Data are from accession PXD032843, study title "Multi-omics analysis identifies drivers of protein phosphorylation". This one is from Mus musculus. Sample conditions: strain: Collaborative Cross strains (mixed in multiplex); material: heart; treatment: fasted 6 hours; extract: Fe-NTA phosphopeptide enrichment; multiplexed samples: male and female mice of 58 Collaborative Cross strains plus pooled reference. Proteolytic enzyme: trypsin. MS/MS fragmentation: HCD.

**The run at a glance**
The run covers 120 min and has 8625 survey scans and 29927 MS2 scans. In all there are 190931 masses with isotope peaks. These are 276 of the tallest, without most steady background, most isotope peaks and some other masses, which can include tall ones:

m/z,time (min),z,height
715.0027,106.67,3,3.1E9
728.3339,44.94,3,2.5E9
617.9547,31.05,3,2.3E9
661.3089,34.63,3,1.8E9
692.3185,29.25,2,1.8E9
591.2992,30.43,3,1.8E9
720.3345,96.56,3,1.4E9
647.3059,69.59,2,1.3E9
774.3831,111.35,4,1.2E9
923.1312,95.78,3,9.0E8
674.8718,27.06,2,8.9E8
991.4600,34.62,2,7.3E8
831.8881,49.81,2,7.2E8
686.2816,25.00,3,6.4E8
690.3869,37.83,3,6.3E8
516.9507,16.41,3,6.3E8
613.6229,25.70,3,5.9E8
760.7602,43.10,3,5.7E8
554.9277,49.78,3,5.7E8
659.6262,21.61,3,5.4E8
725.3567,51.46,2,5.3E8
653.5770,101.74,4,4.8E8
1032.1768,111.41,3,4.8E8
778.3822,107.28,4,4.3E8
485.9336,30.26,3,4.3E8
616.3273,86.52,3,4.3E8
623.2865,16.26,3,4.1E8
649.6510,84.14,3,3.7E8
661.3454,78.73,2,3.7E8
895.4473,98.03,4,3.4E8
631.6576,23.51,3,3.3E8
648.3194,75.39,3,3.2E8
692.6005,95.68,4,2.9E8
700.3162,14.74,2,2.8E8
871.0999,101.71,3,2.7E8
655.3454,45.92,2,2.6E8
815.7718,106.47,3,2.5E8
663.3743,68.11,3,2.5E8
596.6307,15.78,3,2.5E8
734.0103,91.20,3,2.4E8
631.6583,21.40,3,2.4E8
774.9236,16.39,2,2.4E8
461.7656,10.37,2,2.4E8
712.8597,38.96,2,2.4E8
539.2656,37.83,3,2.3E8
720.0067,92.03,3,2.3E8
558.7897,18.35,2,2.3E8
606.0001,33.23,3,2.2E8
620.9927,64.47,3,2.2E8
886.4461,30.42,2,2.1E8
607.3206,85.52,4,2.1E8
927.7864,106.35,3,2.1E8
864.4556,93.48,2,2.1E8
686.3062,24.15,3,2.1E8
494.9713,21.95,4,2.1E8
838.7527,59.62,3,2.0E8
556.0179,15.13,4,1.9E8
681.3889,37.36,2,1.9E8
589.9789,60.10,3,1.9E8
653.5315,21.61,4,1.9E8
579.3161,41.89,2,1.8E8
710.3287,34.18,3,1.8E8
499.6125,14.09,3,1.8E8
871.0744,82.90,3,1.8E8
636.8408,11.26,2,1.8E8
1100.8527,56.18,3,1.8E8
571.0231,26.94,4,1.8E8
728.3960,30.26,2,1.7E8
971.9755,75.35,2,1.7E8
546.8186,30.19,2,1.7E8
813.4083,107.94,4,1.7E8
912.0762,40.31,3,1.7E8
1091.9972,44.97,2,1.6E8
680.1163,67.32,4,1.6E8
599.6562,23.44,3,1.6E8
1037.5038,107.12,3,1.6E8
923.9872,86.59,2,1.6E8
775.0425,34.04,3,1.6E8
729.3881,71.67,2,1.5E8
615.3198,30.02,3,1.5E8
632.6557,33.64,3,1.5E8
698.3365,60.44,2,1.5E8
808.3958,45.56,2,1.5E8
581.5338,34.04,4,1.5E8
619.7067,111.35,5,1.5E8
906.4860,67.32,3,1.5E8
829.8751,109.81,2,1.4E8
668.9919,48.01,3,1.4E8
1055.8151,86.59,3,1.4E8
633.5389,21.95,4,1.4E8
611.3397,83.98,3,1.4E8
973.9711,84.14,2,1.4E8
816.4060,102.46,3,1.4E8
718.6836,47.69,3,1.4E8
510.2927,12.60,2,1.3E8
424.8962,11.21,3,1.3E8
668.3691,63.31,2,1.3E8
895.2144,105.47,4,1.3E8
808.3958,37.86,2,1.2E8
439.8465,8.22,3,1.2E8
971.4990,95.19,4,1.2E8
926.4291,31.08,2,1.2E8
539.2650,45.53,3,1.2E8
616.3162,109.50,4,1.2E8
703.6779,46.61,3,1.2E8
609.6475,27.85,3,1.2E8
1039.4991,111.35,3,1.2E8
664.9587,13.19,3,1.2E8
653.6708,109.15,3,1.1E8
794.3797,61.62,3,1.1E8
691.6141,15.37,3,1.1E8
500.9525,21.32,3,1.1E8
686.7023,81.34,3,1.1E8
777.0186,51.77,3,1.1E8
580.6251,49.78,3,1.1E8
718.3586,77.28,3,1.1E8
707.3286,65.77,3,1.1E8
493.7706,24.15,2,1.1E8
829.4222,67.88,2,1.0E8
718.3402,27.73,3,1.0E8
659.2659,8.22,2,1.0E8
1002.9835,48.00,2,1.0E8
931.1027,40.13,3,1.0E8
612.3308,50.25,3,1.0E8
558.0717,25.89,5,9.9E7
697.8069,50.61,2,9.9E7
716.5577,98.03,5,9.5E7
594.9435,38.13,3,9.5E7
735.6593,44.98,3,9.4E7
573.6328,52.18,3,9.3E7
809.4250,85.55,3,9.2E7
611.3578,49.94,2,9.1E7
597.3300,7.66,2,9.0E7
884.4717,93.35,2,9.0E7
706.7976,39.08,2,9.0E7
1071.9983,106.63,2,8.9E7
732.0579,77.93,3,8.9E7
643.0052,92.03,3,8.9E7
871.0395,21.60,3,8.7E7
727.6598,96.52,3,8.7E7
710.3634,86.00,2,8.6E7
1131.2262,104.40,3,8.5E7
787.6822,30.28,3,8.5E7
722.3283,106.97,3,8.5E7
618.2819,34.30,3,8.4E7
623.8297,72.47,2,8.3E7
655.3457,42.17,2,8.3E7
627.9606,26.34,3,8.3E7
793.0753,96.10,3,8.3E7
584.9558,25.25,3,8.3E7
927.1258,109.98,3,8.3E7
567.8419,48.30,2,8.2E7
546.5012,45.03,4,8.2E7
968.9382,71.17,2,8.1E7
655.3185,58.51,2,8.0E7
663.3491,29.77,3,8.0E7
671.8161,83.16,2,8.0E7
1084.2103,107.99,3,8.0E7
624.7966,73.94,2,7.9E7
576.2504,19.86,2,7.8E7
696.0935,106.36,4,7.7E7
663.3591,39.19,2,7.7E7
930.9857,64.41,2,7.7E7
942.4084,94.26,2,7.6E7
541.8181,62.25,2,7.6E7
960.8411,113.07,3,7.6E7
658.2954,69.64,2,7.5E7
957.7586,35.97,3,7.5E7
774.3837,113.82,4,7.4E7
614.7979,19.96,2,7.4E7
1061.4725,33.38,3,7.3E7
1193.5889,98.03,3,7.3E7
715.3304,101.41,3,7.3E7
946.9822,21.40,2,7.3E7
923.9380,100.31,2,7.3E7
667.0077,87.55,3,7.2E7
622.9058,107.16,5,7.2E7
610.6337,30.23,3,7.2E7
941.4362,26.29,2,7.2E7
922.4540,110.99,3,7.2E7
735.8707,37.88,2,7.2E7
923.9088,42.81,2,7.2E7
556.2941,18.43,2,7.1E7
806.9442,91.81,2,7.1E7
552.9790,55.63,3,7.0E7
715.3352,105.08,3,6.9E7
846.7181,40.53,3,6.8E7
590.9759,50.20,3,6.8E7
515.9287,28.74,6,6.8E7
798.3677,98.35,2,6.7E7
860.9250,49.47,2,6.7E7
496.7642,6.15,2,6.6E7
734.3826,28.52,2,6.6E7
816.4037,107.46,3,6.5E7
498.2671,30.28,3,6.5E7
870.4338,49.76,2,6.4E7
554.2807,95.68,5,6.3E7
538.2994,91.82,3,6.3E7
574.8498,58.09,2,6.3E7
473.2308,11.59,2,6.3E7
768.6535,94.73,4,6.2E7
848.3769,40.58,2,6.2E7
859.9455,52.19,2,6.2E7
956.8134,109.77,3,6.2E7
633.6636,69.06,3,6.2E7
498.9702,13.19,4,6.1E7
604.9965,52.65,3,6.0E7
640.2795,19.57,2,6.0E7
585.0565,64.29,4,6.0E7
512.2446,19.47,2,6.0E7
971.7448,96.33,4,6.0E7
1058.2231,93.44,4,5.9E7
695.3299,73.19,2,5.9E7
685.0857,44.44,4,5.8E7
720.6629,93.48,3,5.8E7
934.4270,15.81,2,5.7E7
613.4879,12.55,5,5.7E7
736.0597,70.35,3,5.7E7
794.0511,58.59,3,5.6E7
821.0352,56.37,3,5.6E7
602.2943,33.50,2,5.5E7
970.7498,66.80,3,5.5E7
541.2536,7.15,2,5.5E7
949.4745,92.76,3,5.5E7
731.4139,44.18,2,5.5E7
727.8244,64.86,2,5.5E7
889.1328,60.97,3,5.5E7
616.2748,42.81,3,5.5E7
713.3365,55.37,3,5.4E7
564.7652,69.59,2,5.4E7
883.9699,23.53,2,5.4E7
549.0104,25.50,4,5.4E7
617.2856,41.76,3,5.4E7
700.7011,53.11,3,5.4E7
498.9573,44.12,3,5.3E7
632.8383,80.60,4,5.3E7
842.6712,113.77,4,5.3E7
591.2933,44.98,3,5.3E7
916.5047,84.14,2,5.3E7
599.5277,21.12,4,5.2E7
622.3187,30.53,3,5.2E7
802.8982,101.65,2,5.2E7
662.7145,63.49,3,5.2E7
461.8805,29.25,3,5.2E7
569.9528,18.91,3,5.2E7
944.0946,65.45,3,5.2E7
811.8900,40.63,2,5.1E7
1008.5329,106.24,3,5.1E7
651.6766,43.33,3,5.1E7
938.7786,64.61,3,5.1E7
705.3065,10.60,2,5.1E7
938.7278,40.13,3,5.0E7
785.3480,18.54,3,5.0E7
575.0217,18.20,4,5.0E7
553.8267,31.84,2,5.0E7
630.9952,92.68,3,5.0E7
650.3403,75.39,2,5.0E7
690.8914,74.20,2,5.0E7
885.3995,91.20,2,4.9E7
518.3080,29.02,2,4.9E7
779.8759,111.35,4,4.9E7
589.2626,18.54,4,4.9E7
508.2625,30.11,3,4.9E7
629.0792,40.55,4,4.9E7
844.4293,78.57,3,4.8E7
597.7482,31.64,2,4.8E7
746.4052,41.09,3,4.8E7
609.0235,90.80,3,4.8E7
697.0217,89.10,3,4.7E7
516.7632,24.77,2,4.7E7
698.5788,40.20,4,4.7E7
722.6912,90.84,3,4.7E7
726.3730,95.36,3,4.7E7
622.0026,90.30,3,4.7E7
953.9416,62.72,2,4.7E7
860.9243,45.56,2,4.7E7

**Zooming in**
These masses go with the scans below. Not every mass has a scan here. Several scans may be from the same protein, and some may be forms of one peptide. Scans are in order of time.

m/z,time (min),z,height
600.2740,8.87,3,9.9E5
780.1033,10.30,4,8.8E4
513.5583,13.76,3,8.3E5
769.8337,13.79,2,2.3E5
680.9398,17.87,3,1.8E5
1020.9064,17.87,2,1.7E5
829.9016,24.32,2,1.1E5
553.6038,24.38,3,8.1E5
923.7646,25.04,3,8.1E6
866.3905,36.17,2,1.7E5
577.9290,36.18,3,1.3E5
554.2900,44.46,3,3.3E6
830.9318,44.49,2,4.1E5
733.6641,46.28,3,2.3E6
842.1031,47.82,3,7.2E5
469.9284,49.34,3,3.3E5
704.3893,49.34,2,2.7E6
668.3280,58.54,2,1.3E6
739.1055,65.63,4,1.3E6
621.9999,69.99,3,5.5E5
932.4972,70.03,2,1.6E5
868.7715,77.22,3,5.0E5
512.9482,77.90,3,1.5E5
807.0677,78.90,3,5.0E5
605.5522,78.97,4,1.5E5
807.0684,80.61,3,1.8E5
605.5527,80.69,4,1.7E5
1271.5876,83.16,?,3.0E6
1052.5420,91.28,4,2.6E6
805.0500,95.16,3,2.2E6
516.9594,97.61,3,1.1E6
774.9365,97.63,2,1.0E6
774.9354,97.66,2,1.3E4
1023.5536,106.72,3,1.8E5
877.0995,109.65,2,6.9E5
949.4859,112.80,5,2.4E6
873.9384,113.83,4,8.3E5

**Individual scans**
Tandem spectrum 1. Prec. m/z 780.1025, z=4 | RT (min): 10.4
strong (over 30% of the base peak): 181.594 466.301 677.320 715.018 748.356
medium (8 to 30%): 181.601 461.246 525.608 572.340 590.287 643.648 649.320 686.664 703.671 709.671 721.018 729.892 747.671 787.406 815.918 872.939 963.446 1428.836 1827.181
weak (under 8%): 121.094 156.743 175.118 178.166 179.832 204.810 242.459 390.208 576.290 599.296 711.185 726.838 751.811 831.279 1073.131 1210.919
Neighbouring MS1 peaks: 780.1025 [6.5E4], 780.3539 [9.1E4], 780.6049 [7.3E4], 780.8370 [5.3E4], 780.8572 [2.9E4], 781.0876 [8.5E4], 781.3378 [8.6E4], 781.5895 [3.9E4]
Plausible peptides:
1. [TMTpro]-GK[TMTpro]HPDGEEDGNS[Phospho]DQSQASEATGGR (fairly confident)
From: Melanoma-associated antigen D1 (Maged2, Q9ER67)
Peak identities: 175.118 is y1, 390.208 is y4, 461.246 is y5, 466.301 is b3(2+), 572.340 is b5(2+), 590.287 is y6, 677.320 is y7, 729.892 is b8(2+), 748.356 is y8, 787.406 is b9(2+), 815.918 is b10(2+), 872.939 is b11(2+), 963.446 is y10

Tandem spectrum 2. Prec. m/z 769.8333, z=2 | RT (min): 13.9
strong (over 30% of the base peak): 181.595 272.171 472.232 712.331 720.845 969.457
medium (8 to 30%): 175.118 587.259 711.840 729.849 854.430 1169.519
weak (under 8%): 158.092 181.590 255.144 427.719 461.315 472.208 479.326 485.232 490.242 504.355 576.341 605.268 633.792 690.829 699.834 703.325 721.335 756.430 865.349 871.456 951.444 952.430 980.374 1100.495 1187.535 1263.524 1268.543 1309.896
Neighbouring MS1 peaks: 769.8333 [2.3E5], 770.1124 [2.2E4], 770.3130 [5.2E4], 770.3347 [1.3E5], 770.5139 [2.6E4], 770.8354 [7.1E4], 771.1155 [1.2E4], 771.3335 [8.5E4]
Plausible peptides:
1. [TMTpro]-RDYDDMS[Phospho]PR (confident)
From: Heterogeneous nuclear ribonucleoprotein K (Hnrnpk, P61979)
Peak identities: 158.092 is y1-NH3, 175.118 is y1, 255.144 is y2-NH3, 272.171 is y2, 427.719 is b4(2+), 461.315 is b1, 472.232 is y4-H3PO4, 485.232 is b5(2+), 576.341 is b2, 587.259 is y5-H3PO4, 633.792 is b8-H3PO4(2+), 720.845 is precursor-H3PO4(2+), 854.430 is b4, 865.349 is y7-H3PO4, 951.444 is b5-H2O, 952.430 is b5-NH3, 969.457 is b5, 980.374 is y8-H3PO4, 1100.495 is b6, 1169.519 is b7-H3PO4

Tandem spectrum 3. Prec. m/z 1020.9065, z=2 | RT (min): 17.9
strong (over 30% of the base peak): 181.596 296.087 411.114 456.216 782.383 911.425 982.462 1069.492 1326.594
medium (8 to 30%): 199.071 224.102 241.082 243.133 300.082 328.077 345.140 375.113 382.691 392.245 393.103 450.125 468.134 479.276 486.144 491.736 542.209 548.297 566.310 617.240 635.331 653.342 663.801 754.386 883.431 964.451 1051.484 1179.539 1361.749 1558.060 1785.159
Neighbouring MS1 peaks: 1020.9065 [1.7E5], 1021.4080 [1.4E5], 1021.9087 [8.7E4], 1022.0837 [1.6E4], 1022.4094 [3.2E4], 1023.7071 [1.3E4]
Plausible peptides:
1. [TMTpro]-SSSSEEASQELES[Phospho]DDG (confident)
From: PTB-containing, cubilin and LRP1-interacting protein (Pid1, Q3UBG2)
Peak identities: 243.133 is int. EL, 345.140 is int. SQE, 375.113 is y4-H3PO4, 392.245 is b1, 479.276 is b2, 548.297 is b3-H2O, 566.310 is b3, 617.240 is y6-H3PO4, 635.331 is b4-H2O, 653.342 is b4, 754.386 is a5, 782.383 is b5, 883.431 is a6, 911.425 is b6, 964.451 is b7-H2O, 982.462 is b7, 1051.484 is b8-H2O, 1069.492 is b8, 1179.539 is b9-H2O, 1326.594 is b10

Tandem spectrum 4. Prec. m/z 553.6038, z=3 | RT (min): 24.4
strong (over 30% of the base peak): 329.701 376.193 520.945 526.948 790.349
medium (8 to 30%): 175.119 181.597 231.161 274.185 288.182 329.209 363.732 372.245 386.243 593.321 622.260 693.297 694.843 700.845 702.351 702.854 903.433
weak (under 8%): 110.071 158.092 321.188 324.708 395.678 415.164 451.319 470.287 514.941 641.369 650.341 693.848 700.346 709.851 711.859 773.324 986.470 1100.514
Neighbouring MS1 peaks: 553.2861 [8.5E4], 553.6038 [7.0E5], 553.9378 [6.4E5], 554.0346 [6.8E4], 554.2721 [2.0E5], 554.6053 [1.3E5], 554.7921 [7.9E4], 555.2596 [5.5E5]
Plausible peptides:
1. [TMTpro]-RNT[Phospho]LPAMDNSR (confident)
From: GRB2-associated-binding protein 2 (Gab2, Q9Z1S8)
Peak identities: 158.092 is y1-NH3, 175.119 is y1, 231.161 is b1(2+), 288.182 is b2(2+), 329.701 is b3-H3PO4(2+), 376.193 is y3, 386.243 is b4-H3PO4(2+), 395.678 is y7(2+), 415.164 is int. PAMD, 470.287 is b6-H3PO4(2+), 520.945 is precursor-H3PO4(3+), 593.321 is b8-H3PO4(2+), 622.260 is y5, 650.341 is b9-H3PO4(2+), 693.297 is y6, 773.324 is y7-NH3, 790.349 is y7, 903.433 is y8, 986.470 is y9-H3PO4, 1100.514 is y10-H3PO4

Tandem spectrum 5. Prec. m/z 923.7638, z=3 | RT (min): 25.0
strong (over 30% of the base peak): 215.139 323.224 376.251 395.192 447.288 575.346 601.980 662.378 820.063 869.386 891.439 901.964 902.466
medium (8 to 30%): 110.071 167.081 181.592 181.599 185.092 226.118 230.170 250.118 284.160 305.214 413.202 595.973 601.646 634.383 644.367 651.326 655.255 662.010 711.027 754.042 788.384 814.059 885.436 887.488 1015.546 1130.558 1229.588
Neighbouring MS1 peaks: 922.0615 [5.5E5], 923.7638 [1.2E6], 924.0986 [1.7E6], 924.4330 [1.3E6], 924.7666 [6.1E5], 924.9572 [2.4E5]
Plausible peptides: unidentified

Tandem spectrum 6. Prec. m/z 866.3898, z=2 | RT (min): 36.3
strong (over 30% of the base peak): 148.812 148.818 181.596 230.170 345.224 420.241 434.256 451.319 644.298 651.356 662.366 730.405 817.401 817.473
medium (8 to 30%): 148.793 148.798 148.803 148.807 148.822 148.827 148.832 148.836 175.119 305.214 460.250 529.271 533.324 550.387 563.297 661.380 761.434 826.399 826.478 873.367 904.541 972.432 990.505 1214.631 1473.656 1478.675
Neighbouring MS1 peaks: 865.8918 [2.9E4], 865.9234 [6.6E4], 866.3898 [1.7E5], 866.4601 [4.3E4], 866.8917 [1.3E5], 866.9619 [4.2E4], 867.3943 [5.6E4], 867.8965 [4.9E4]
Plausible peptides:
1. [TMTpro]-EEVVGGDDS[Phospho]DGLR (confident)
From: Transcriptional repressor protein YY1 (Yy1, Q00899)
Peak identities: 175.119 is y1, 305.214 is intact tag, 345.224 is y3, 434.256 is b1, 460.250 is y4, 529.271 is y5-H3PO4, 563.297 is b2, 644.298 is y6-H3PO4, 662.366 is b3, 761.434 is b4, 817.401 is precursor-H3PO4(2+), 873.367 is y9-H3PO4, 972.432 is y10-H3PO4, 990.505 is b7

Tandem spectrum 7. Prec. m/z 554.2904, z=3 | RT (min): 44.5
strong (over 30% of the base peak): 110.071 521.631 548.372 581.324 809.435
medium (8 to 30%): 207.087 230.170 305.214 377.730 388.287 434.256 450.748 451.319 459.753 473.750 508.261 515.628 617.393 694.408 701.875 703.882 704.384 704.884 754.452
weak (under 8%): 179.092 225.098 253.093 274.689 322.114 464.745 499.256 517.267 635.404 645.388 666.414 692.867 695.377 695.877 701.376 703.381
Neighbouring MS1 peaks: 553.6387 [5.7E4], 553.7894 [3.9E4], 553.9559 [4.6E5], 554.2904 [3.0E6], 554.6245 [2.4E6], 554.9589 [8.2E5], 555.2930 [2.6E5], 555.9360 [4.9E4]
Plausible peptides:
1. [TMTpro]-EFIDHS[Phospho]PK[TMTpro] (confident)
From: NADH dehydrogenase [ubiquinone] 1 beta subcomplex subunit 5, mitochondrial (Ndufb5, Q9CQH3)
Peak identities: 110.071 is Imm-H, 225.098 is int. DH-CO, 253.093 is int. DH, 274.689 is y2(2+), 305.214 is intact tag, 377.730 is y4-H3PO4(2+), 434.256 is b1, 451.319 is y1, 464.745 is b5-H2O(2+), 473.750 is b5(2+), 508.261 is b6-H3PO4(2+), 521.631 is precursor-H3PO4(3+), 548.372 is y2, 581.324 is b2, 617.393 is y3-H3PO4, 666.414 is a3, 694.408 is b3, 754.452 is y4-H3PO4, 809.435 is b4

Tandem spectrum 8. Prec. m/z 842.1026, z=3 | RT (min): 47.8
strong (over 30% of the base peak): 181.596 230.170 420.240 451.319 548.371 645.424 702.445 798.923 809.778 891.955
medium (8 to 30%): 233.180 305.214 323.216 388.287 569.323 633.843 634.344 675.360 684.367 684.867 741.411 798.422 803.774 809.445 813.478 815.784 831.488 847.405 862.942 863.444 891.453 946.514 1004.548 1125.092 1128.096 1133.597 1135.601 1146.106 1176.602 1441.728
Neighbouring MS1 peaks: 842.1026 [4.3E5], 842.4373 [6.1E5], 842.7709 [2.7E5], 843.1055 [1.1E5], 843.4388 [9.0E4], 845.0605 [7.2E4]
Plausible peptides:
1. [TMTpro]-DSK[TMTpro]S[Phospho]EETLDEGPPK[TMTpro] (leaning)
2. [TMTpro]-DS[Phospho]K[TMTpro]SEETLDEGPPK[TMTpro] (doubtful)
From: Peptidyl-prolyl cis-trans isomerase FKBP3 (Fkbp3, Q62446)
Peak identities (best match): 305.214 is intact tag, 323.216 is y3(2+), 420.240 is b1, 451.319 is y1, 548.371 is y2, 569.323 is b5-H3PO4(2+), 633.843 is b6-H3PO4(2+), 634.344 is b6-H3PO4(2+) M+1, 645.424 is y3, 684.367 is b7-H3PO4(2+), 684.867 is b7-H3PO4(2+) M+1, 702.445 is y4, 798.422 is b9-H3PO4(2+), 809.445 is precursor-H3PO4(3+), 813.478 is y5-H2O, 831.488 is y5, 847.405 is b9(2+), 862.942 is b10-H3PO4(2+), 863.444 is b10-H3PO4(2+) M+1, 891.453 is b11-H3PO4(2+), 946.514 is y6

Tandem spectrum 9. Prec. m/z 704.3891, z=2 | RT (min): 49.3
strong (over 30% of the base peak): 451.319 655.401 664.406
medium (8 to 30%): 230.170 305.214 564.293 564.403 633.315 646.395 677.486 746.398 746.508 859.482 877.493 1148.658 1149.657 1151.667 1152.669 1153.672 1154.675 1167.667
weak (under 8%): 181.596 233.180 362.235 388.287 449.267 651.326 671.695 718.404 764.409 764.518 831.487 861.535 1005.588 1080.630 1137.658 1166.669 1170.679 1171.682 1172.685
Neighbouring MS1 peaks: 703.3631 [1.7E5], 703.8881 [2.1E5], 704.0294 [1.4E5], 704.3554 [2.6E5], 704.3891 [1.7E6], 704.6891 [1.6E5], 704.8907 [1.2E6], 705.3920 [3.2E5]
Plausible peptides:
1. [TMTpro]-GSDS[Phospho]LIK[TMTpro] (fairly confident)
2. [TMTpro]-GSDS[Phospho]IIK[TMTpro] (doubtful)
From: Prohibitin-2 (Phb2, O35129)
Peak identities (best match): 305.214 is intact tag, 362.235 is b1, 449.267 is b2, 451.319 is y1, 564.293 is b3, 564.403 is y2, 633.315 is b4-H3PO4, 655.401 is precursor-H3PO4(2+), 677.486 is y3, 746.398 is b5-H3PO4, 746.508 is y4-H3PO4, 859.482 is b6-H3PO4, 861.535 is y5-H3PO4

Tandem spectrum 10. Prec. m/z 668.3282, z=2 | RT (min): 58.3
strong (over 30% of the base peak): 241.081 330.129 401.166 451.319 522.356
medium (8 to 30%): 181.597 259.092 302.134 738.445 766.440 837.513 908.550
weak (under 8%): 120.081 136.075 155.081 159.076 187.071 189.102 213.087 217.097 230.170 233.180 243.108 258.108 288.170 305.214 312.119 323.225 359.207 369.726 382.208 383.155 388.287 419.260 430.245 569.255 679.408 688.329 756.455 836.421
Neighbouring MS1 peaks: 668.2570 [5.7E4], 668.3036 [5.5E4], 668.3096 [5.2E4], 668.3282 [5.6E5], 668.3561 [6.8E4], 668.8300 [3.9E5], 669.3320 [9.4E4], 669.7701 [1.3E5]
Plausible peptides:
1. [Acetyl]-TDAAVS[Phospho]FAK[TMTpro] (confident)
From: ADP/ATP translocase 2 (Slc25a5, P51881)
Peak identities: 120.081 is Imm-F, 159.076 is int. DA-CO, 187.071 is int. DA, 241.081 is b2-H2O, 258.108 is int. DAA, 259.092 is b2, 302.134 is a3, 305.214 is intact tag, 312.119 is b3-H2O, 330.129 is b3, 369.726 is y4-H3PO4(2+), 383.155 is b4-H2O, 401.166 is b4, 419.260 is y5-H3PO4(2+), 451.319 is y1, 522.356 is y2, 569.255 is b6-H3PO4, 738.445 is y4-H3PO4, 836.421 is y4, 837.513 is y5-H3PO4, 908.550 is y6-H3PO4

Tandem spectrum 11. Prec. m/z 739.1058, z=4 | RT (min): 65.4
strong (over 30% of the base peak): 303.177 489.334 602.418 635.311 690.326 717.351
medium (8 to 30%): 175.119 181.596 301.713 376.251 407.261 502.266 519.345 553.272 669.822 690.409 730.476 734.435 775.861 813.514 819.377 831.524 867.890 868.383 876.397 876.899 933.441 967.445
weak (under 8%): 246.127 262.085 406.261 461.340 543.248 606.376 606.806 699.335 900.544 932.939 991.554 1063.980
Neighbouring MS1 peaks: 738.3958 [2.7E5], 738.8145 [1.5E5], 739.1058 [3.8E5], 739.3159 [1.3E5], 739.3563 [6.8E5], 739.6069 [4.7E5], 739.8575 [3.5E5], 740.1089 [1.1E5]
Plausible peptides:
1. [TMTpro]-ALIQTC[Carbamidomethyl]LNSPDS[Phospho]PPRSDPTTDQR (confident)
From: Serum response factor (Srf, Q9JM73)
Peak identities: 175.119 is y1, 262.085 is int. TC[Carbamidomethyl], 303.177 is y2, 376.251 is b1, 461.340 is a2, 489.334 is b2, 553.272 is int. PPRSD, 602.418 is b3, 635.311 is y11(2+), 669.822 is y12-H3PO4(2+), 699.335 is y6-H2O, 717.351 is y6, 730.476 is b4, 775.861 is y14-H3PO4(2+), 813.514 is b5-H2O, 819.377 is y15-H3PO4(2+), 831.524 is b5, 876.397 is y16-H3PO4(2+), 876.899 is y16-H3PO4(2+) M+1, 932.939 is y17-H3PO4(2+), 933.441 is y17-H3PO4(2+) M+1, 991.554 is b6

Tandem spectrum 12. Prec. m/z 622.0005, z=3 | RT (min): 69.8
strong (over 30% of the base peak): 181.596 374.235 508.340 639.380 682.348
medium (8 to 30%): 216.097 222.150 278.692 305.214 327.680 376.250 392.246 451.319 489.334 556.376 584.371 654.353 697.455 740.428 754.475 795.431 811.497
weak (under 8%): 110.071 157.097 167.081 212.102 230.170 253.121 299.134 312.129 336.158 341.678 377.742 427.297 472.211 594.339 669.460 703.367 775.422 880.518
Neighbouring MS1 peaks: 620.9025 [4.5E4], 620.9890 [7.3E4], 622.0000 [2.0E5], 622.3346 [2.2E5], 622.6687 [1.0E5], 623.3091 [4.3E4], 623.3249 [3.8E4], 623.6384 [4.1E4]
Plausible peptides:
1. [TMTpro]-S[Phospho]PLLGGSQTMGK[TMTpro] (confident)
From: Friend leukemia integration 1 transcription factor (Fli1, P26323)
Peak identities: 216.097 is int. SQ, 305.214 is intact tag, 451.319 is y1, 472.211 is b1, 508.340 is y2, 584.371 is b3-H3PO4, 639.380 is y3, 654.353 is a3, 682.348 is b3, 697.455 is b4-H3PO4, 740.428 is y4, 754.475 is b5-H3PO4, 795.431 is b4, 811.497 is b6-H3PO4

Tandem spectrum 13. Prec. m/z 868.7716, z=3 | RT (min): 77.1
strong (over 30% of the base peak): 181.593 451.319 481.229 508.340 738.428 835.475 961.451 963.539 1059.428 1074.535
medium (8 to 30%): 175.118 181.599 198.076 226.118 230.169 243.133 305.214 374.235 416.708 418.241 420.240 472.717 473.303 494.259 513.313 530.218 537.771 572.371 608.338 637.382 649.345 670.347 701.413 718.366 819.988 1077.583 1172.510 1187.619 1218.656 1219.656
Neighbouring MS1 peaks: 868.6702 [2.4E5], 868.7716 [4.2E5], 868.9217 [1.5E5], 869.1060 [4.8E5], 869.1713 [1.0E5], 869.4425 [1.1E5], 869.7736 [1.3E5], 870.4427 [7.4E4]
Plausible peptides:
1. [TMTpro]-DTQS[Phospho]NELIEINPQTEGK[TMTpro] (confident)
From: Collagen alpha-1(XVI) chain (Col16a1, Q8BLX7)
Peak identities: 226.118 is int. PQ, 243.133 is int. EL, 305.214 is intact tag, 420.240 is b1, 451.319 is y1, 508.340 is y2, 637.382 is y3, 649.345 is b3, 718.366 is b4-H3PO4, 738.428 is y4, 961.451 is b6-H3PO4, 963.539 is y6, 1059.428 is b6, 1074.535 is b7-H3PO4, 1077.583 is y7, 1172.510 is b7, 1187.619 is b8-H3PO4

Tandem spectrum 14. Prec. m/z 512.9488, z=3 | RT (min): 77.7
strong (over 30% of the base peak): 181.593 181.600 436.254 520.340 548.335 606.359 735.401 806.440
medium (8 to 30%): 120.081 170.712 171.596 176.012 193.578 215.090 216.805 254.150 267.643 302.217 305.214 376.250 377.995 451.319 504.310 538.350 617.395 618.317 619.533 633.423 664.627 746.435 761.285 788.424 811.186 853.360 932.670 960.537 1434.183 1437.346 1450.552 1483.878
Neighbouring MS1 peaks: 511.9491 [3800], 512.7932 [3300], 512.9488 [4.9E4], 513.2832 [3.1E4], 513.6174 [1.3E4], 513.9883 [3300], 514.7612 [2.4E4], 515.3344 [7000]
Plausible peptides:
1. [TMTpro]-MLGEALS[Phospho]K[TMTpro] (confident)
From: Prohibitin-2 (Phb2, O35129)
Peak identities: 305.214 is intact tag, 436.254 is b1, 451.319 is y1, 520.340 is y2-H3PO4, 606.359 is b3, 618.317 is y2, 633.423 is y3-H3PO4, 735.401 is b4, 788.424 is b5-H2O, 806.440 is b5

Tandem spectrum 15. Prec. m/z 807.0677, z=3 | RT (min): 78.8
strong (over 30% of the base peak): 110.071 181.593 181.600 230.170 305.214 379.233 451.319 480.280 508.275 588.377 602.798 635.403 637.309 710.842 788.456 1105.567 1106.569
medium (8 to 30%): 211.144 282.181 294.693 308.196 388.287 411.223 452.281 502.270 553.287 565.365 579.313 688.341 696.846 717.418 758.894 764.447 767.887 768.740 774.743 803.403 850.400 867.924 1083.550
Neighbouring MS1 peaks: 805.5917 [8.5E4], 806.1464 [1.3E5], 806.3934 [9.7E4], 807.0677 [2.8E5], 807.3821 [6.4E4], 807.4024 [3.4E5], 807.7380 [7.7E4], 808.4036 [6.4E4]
Plausible peptides:
1. [TMTpro]-FLQDHGSDS[Phospho]FLAEHK[TMTpro] (fairly confident)
From: Peptidyl-prolyl cis-trans isomerase FKBP3 (Fkbp3, Q62446)
Peak identities: 110.071 is Imm-H, 294.693 is y2(2+), 305.214 is intact tag, 451.319 is y1, 452.281 is b1, 565.365 is b2, 588.377 is y2, 602.798 is b8(2+), 637.309 is b9-H3PO4(2+), 710.842 is b10-H3PO4(2+), 717.418 is y3, 788.456 is y4

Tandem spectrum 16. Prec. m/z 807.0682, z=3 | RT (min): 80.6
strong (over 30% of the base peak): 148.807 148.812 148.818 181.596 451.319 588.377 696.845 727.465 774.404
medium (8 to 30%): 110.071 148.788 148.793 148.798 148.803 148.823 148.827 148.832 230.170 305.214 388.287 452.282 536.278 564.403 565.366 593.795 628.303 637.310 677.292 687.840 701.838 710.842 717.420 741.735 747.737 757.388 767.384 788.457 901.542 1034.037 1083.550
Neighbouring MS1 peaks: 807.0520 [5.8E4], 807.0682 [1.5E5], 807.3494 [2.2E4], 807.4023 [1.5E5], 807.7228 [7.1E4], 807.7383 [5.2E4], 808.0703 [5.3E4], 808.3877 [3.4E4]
The same precursor as scan 15, but 2 min later. A modification may sit on another residue here, which would move the fragments between the two sites. Shared peaks include that scan's b1, b2, y1, y2, y3 and y4.
Plausible peptides:
1. [TMTpro]-FLQDHGS[Phospho]DSFLAEHK[TMTpro] (confident)
From: Peptidyl-prolyl cis-trans isomerase FKBP3 (Fkbp3, Q62446)
Peak identities: 110.071 is Imm-H, 305.214 is intact tag, 451.319 is y1, 452.282 is b1, 536.278 is b7-H3PO4(2+), 565.366 is b2, 588.377 is y2, 593.795 is b8-H3PO4(2+), 637.310 is b9-H3PO4(2+), 677.292 is b9-H2O(2+), 710.842 is b10-H3PO4(2+), 717.420 is y3, 757.388 is y11-H3PO4(2+), 767.384 is b11-H3PO4(2+), 774.404 is precursor-H3PO4(3+), 788.457 is y4, 901.542 is y5

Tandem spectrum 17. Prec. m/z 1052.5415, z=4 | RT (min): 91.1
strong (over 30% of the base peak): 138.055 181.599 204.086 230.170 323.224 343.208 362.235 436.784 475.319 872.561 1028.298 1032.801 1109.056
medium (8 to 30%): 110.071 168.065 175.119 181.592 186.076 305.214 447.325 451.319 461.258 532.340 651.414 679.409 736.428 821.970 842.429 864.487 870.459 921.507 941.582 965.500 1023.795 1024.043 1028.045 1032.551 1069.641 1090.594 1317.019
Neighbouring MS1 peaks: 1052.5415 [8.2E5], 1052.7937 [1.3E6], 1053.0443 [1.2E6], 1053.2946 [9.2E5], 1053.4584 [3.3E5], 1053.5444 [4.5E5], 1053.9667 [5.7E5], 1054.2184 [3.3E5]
Plausible peptides: none found

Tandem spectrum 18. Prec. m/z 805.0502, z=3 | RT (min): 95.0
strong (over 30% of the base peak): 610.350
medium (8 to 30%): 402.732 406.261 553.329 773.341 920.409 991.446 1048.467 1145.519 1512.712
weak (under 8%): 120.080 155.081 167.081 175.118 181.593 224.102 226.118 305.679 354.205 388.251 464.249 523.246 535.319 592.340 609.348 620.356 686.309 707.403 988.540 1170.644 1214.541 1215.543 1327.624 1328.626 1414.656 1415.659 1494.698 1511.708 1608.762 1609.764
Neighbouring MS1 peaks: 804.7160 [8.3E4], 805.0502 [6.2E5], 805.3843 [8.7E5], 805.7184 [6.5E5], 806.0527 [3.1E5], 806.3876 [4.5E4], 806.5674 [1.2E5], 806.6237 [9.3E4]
Plausible peptides:
1. [TMTpro]-TFGPPPSLS[Phospho]PGAFSYSSSSR (confident)
From: Peripherin (Prph, P15331)
Peak identities: 120.080 is Imm-F, 155.081 is int. GP, 175.118 is y1, 226.118 is int. PGA, 406.261 is b1, 523.246 is y5, 535.319 is b2-H2O, 553.329 is b2, 592.340 is b3-H2O, 610.350 is b3, 686.309 is y6, 707.403 is b4, 773.341 is y7, 920.409 is y8, 988.540 is b7, 991.446 is y9, 1048.467 is y10, 1145.519 is y11, 1170.644 is b9-H3PO4, 1214.541 is y12-H3PO4, 1215.543 is y12-H3PO4 M+1, 1327.624 is y13-H3PO4, 1328.626 is y13-H3PO4 M+1, 1414.656 is y14-H3PO4, 1415.659 is y14-H3PO4 M+1, 1511.708 is y15-H3PO4, 1512.712 is y15-H3PO4 M+1, 1608.762 is y16-H3PO4, 1609.764 is y16-H3PO4 M+1

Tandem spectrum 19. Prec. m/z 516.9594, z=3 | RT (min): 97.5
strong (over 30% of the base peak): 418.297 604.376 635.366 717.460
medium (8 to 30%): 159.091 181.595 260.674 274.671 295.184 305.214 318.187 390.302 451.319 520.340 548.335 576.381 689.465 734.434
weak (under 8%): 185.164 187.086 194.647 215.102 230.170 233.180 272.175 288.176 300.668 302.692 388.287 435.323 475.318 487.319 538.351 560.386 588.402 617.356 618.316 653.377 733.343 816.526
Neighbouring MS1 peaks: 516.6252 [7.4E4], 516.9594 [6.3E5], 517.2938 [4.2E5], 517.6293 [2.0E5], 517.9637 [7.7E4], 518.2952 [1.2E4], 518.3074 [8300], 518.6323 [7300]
Plausible peptides:
1. [TMTpro]-IWLVDS[Phospho]K[TMTpro] (confident)
From: NADP-dependent malic enzyme (Me1, P06801)
Peak identities: 159.091 is Imm-W, 215.102 is int. VD, 260.674 is y2-H3PO4(2+), 305.214 is intact tag, 318.187 is y3-H3PO4(2+), 390.302 is a1, 418.297 is b1, 451.319 is y1, 520.340 is y2-H3PO4, 576.381 is a2, 604.376 is b2, 618.316 is y2, 635.366 is y3-H3PO4, 689.465 is a3, 717.460 is b3, 733.343 is y3, 734.434 is y4-H3PO4, 816.526 is b4

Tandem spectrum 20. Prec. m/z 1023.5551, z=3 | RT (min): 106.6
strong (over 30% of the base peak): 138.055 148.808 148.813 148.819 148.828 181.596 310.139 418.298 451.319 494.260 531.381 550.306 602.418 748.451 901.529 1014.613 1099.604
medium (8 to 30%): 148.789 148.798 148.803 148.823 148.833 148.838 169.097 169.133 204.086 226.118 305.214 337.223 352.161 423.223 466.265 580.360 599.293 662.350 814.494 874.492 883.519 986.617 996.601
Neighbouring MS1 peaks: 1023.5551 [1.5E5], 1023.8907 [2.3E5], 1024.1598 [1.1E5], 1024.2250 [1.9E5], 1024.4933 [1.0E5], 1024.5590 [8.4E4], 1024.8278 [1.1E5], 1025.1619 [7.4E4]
Plausible peptides:
1. [TMTpro]-LLAPDSLPPDLAPAPVPQGS[Phospho]PAEK[TMTpro] (fairly confident)
From: Telomerase Cajal body protein 1 (Wrap53, Q8VC51)
Peak identities: 169.097 is int. AP, 226.118 is int. PQ, 305.214 is intact tag, 310.139 is int. PPD, 418.298 is b1, 423.223 is int. LPPD, 451.319 is y1, 494.260 is int. PPDLA, 531.381 is b2, 550.306 is y8-H3PO4(2+), 580.360 is y2, 599.293 is y8(2+), 602.418 is b3, 748.451 is y4, 814.494 is b5, 874.492 is y6-H3PO4, 883.519 is b6-H2O, 901.529 is b6, 986.617 is a7, 996.601 is b7-H2O, 1014.613 is b7, 1099.604 is y8-H3PO4

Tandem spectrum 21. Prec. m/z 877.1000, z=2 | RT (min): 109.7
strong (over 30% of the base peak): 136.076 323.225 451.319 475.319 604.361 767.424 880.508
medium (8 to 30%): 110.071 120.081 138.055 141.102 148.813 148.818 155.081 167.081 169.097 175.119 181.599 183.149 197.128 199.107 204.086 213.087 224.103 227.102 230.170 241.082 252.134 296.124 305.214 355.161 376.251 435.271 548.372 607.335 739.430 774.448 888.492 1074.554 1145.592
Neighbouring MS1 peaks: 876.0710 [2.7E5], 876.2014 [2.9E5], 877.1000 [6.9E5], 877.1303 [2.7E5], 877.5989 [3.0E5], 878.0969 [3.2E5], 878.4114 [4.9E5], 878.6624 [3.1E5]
Plausible peptides: no peptide assigned

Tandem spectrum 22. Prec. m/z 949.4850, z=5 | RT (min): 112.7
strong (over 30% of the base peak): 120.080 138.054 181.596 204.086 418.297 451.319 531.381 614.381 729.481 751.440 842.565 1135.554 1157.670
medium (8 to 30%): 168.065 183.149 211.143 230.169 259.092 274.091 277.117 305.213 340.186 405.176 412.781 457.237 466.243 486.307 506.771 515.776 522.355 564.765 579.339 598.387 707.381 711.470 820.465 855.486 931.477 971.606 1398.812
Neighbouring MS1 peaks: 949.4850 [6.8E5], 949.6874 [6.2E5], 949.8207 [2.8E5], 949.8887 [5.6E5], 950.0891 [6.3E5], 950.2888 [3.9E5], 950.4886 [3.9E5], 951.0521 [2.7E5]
Plausible peptides:
1. [TMTpro]-IIPTLEEGLQLPS[Phospho]PTATSQLPLESDAVEC[Carbamidomethyl]LNYQHYK[TMTpro] (tentative)
2. [TMTpro]-IIPTLEEGLQLPSPTATS[Phospho]QLPLESDAVEC[Carbamidomethyl]LNYQHYK[TMTpro] (doubtful)
3. [TMTpro]-IIPTLEEGLQLPSPT[Phospho]ATSQLPLESDAVEC[Carbamidomethyl]LNYQHYK[TMTpro] (doubtful)
4. [TMTpro]-IIPTLEEGLQLPSPTAT[Phospho]SQLPLESDAVEC[Carbamidomethyl]LNYQHYK[TMTpro] (doubtful)
From: Heterogeneous nuclear ribonucleoprotein K (Hnrnpk, P61979)
Peak identities (best match): 183.149 is int. IP-CO, 211.143 is int. IP, 259.092 is int. EE, 305.213 is intact tag, 340.186 is int. PLE, 418.297 is b1, 451.319 is y1, 531.381 is b2, 614.381 is y2, 711.470 is b4-H2O, 729.481 is b4, 751.440 is y3, 842.565 is b5, 971.606 is b6, 1135.554 is y16(2+), 1157.670 is b8, 1398.812 is b10

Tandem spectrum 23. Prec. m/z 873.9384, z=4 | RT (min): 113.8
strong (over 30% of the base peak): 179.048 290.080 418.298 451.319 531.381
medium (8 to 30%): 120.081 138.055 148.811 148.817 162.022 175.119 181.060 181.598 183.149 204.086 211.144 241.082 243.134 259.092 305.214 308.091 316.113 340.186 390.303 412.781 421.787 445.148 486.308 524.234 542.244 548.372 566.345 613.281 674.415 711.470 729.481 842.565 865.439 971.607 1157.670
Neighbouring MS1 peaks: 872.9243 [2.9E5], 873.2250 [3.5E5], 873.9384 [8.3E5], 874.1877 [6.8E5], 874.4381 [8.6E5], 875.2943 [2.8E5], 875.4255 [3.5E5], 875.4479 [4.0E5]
Plausible peptides:
1. [TMTpro]-IIPTLEEGLQLPS[Phospho]PTATSQLPLESDAVEC[Carbamidomethyl] (tentative)
2. [TMTpro]-IIPTLEEGLQLPSPTATSQLPLES[Phospho]DAVEC[Carbamidomethyl] (doubtful)
3. [TMTpro]-IIPTLEEGLQLPSPTATS[Phospho]QLPLESDAVEC[Carbamidomethyl] (doubtful)
4. [TMTpro]-IIPTLEEGLQLPSPTAT[Phospho]SQLPLESDAVEC[Carbamidomethyl] (doubtful)
From: Heterogeneous nuclear ribonucleoprotein K (Hnrnpk, P61979)
Peak identities (best match): 179.048 is y1, 183.149 is int. IP-CO, 211.144 is int. IP, 241.082 is int. EE-H2O, 243.134 is int. LE, 259.092 is int. EE, 290.080 is y2-H2O, 305.214 is intact tag, 308.091 is y2, 316.113 is int. EEG, 340.186 is int. PLE, 390.303 is a1, 418.298 is b1, 531.381 is b2, 542.244 is int. PLESD, 613.281 is int. PLESDA, 711.470 is b4-H2O, 729.481 is b4, 842.565 is b5, 971.607 is b6, 1157.670 is b8

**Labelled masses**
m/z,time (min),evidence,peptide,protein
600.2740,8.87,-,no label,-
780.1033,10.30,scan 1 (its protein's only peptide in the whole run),[TMTpro]-GK[TMTpro]HPDGEEDGNS[Phospho]DQSQASEATGGR,Maged2 (rests on one peptide)
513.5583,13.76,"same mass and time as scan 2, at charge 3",[TMTpro]-RDYDDMS[Phospho]PR,Hnrnpk
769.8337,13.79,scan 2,[TMTpro]-RDYDDMS[Phospho]PR,Hnrnpk
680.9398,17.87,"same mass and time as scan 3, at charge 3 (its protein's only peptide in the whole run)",[TMTpro]-SSSSEEASQELES[Phospho]DDG,Pid1 (rests on one peptide)
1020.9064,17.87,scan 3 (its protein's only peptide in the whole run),[TMTpro]-SSSSEEASQELES[Phospho]DDG,Pid1 (rests on one peptide)
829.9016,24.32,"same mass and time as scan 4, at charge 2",[TMTpro]-RNT[Phospho]LPAMDNSR,Gab2
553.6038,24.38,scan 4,[TMTpro]-RNT[Phospho]LPAMDNSR,Gab2
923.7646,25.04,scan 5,no label,-
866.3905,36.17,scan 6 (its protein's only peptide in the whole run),[TMTpro]-EEVVGGDDS[Phospho]DGLR,Yy1 (rests on one peptide)
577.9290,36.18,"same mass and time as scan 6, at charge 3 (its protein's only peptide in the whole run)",[TMTpro]-EEVVGGDDS[Phospho]DGLR,Yy1 (rests on one peptide)
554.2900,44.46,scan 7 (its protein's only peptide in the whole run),[TMTpro]-EFIDHS[Phospho]PK[TMTpro],Ndufb5 (rests on one peptide)
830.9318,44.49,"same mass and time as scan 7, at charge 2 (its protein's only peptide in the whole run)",[TMTpro]-EFIDHS[Phospho]PK[TMTpro],Ndufb5 (rests on one peptide)
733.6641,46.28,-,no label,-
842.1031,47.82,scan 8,[TMTpro]-DSK[TMTpro]S[Phospho]EETLDEGPPK[TMTpro] (site uncertain),Fkbp3
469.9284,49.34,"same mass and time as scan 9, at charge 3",[TMTpro]-GSDS[Phospho]LIK[TMTpro],Phb2
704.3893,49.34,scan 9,[TMTpro]-GSDS[Phospho]LIK[TMTpro],Phb2
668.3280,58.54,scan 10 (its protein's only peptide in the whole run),[Acetyl]-TDAAVS[Phospho]FAK[TMTpro],Slc25a5 (rests on one peptide)
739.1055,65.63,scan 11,[TMTpro]-ALIQTC[Carbamidomethyl]LNSPDS[Phospho]PPRSDPTTDQR,Srf
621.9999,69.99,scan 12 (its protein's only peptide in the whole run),[TMTpro]-S[Phospho]PLLGGSQTMGK[TMTpro],Fli1 (rests on one peptide)
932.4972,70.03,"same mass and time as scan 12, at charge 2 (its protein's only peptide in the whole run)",[TMTpro]-S[Phospho]PLLGGSQTMGK[TMTpro],Fli1 (rests on one peptide)
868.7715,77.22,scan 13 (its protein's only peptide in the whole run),[TMTpro]-DTQS[Phospho]NELIEINPQTEGK[TMTpro],Col16a1 (rests on one peptide)
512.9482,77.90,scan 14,[TMTpro]-MLGEALS[Phospho]K[TMTpro],Phb2
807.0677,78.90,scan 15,[TMTpro]-FLQDHGSDS[Phospho]FLAEHK[TMTpro],Fkbp3
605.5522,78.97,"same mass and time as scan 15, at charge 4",[TMTpro]-FLQDHGSDS[Phospho]FLAEHK[TMTpro],Fkbp3
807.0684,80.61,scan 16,[TMTpro]-FLQDHGS[Phospho]DSFLAEHK[TMTpro],Fkbp3
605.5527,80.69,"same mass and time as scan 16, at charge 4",[TMTpro]-FLQDHGS[Phospho]DSFLAEHK[TMTpro],Fkbp3
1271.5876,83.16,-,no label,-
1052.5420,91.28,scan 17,no label,-
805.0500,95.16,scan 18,[TMTpro]-TFGPPPSLS[Phospho]PGAFSYSSSSR,Prph
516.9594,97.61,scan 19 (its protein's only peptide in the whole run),[TMTpro]-IWLVDS[Phospho]K[TMTpro],Me1 (rests on one peptide)
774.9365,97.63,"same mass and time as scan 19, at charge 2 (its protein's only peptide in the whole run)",[TMTpro]-IWLVDS[Phospho]K[TMTpro],Me1 (rests on one peptide)
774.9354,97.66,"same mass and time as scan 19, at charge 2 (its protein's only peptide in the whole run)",[TMTpro]-IWLVDS[Phospho]K[TMTpro],Me1 (rests on one peptide)
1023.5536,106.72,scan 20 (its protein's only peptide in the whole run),[TMTpro]-LLAPDSLPPDLAPAPVPQGS[Phospho]PAEK[TMTpro],Wrap53 (rests on one peptide)
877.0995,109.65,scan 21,no label,-
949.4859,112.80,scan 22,[TMTpro]-IIPTLEEGLQLPS[Phospho]PTATSQLPLESDAVEC[Carbamidomethyl]LNYQHYK[TMTpro] (site uncertain),Hnrnpk
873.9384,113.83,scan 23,[TMTpro]-IIPTLEEGLQLPS[Phospho]PTATSQLPLESDAVEC[Carbamidomethyl] (site uncertain),Hnrnpk

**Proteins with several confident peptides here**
- Scans 2, 22 and 23: 3 peptides of Heterogeneous nuclear ribonucleoprotein K (Hnrnpk, P61979). These scans cover residues 104-139 and 278-286 of its 463 residues.
- Scans 8, 15 and 16: 2 peptides of Peptidyl-prolyl cis-trans isomerase FKBP3 (Fkbp3, Q62446). These scans cover residues 28-42 and 97-110 of its 224 residues.
- Scans 9 and 14: 2 peptides of Prohibitin-2 (Phb2, O35129). These scans cover residues 237-244 and 290-296 of its 299 residues.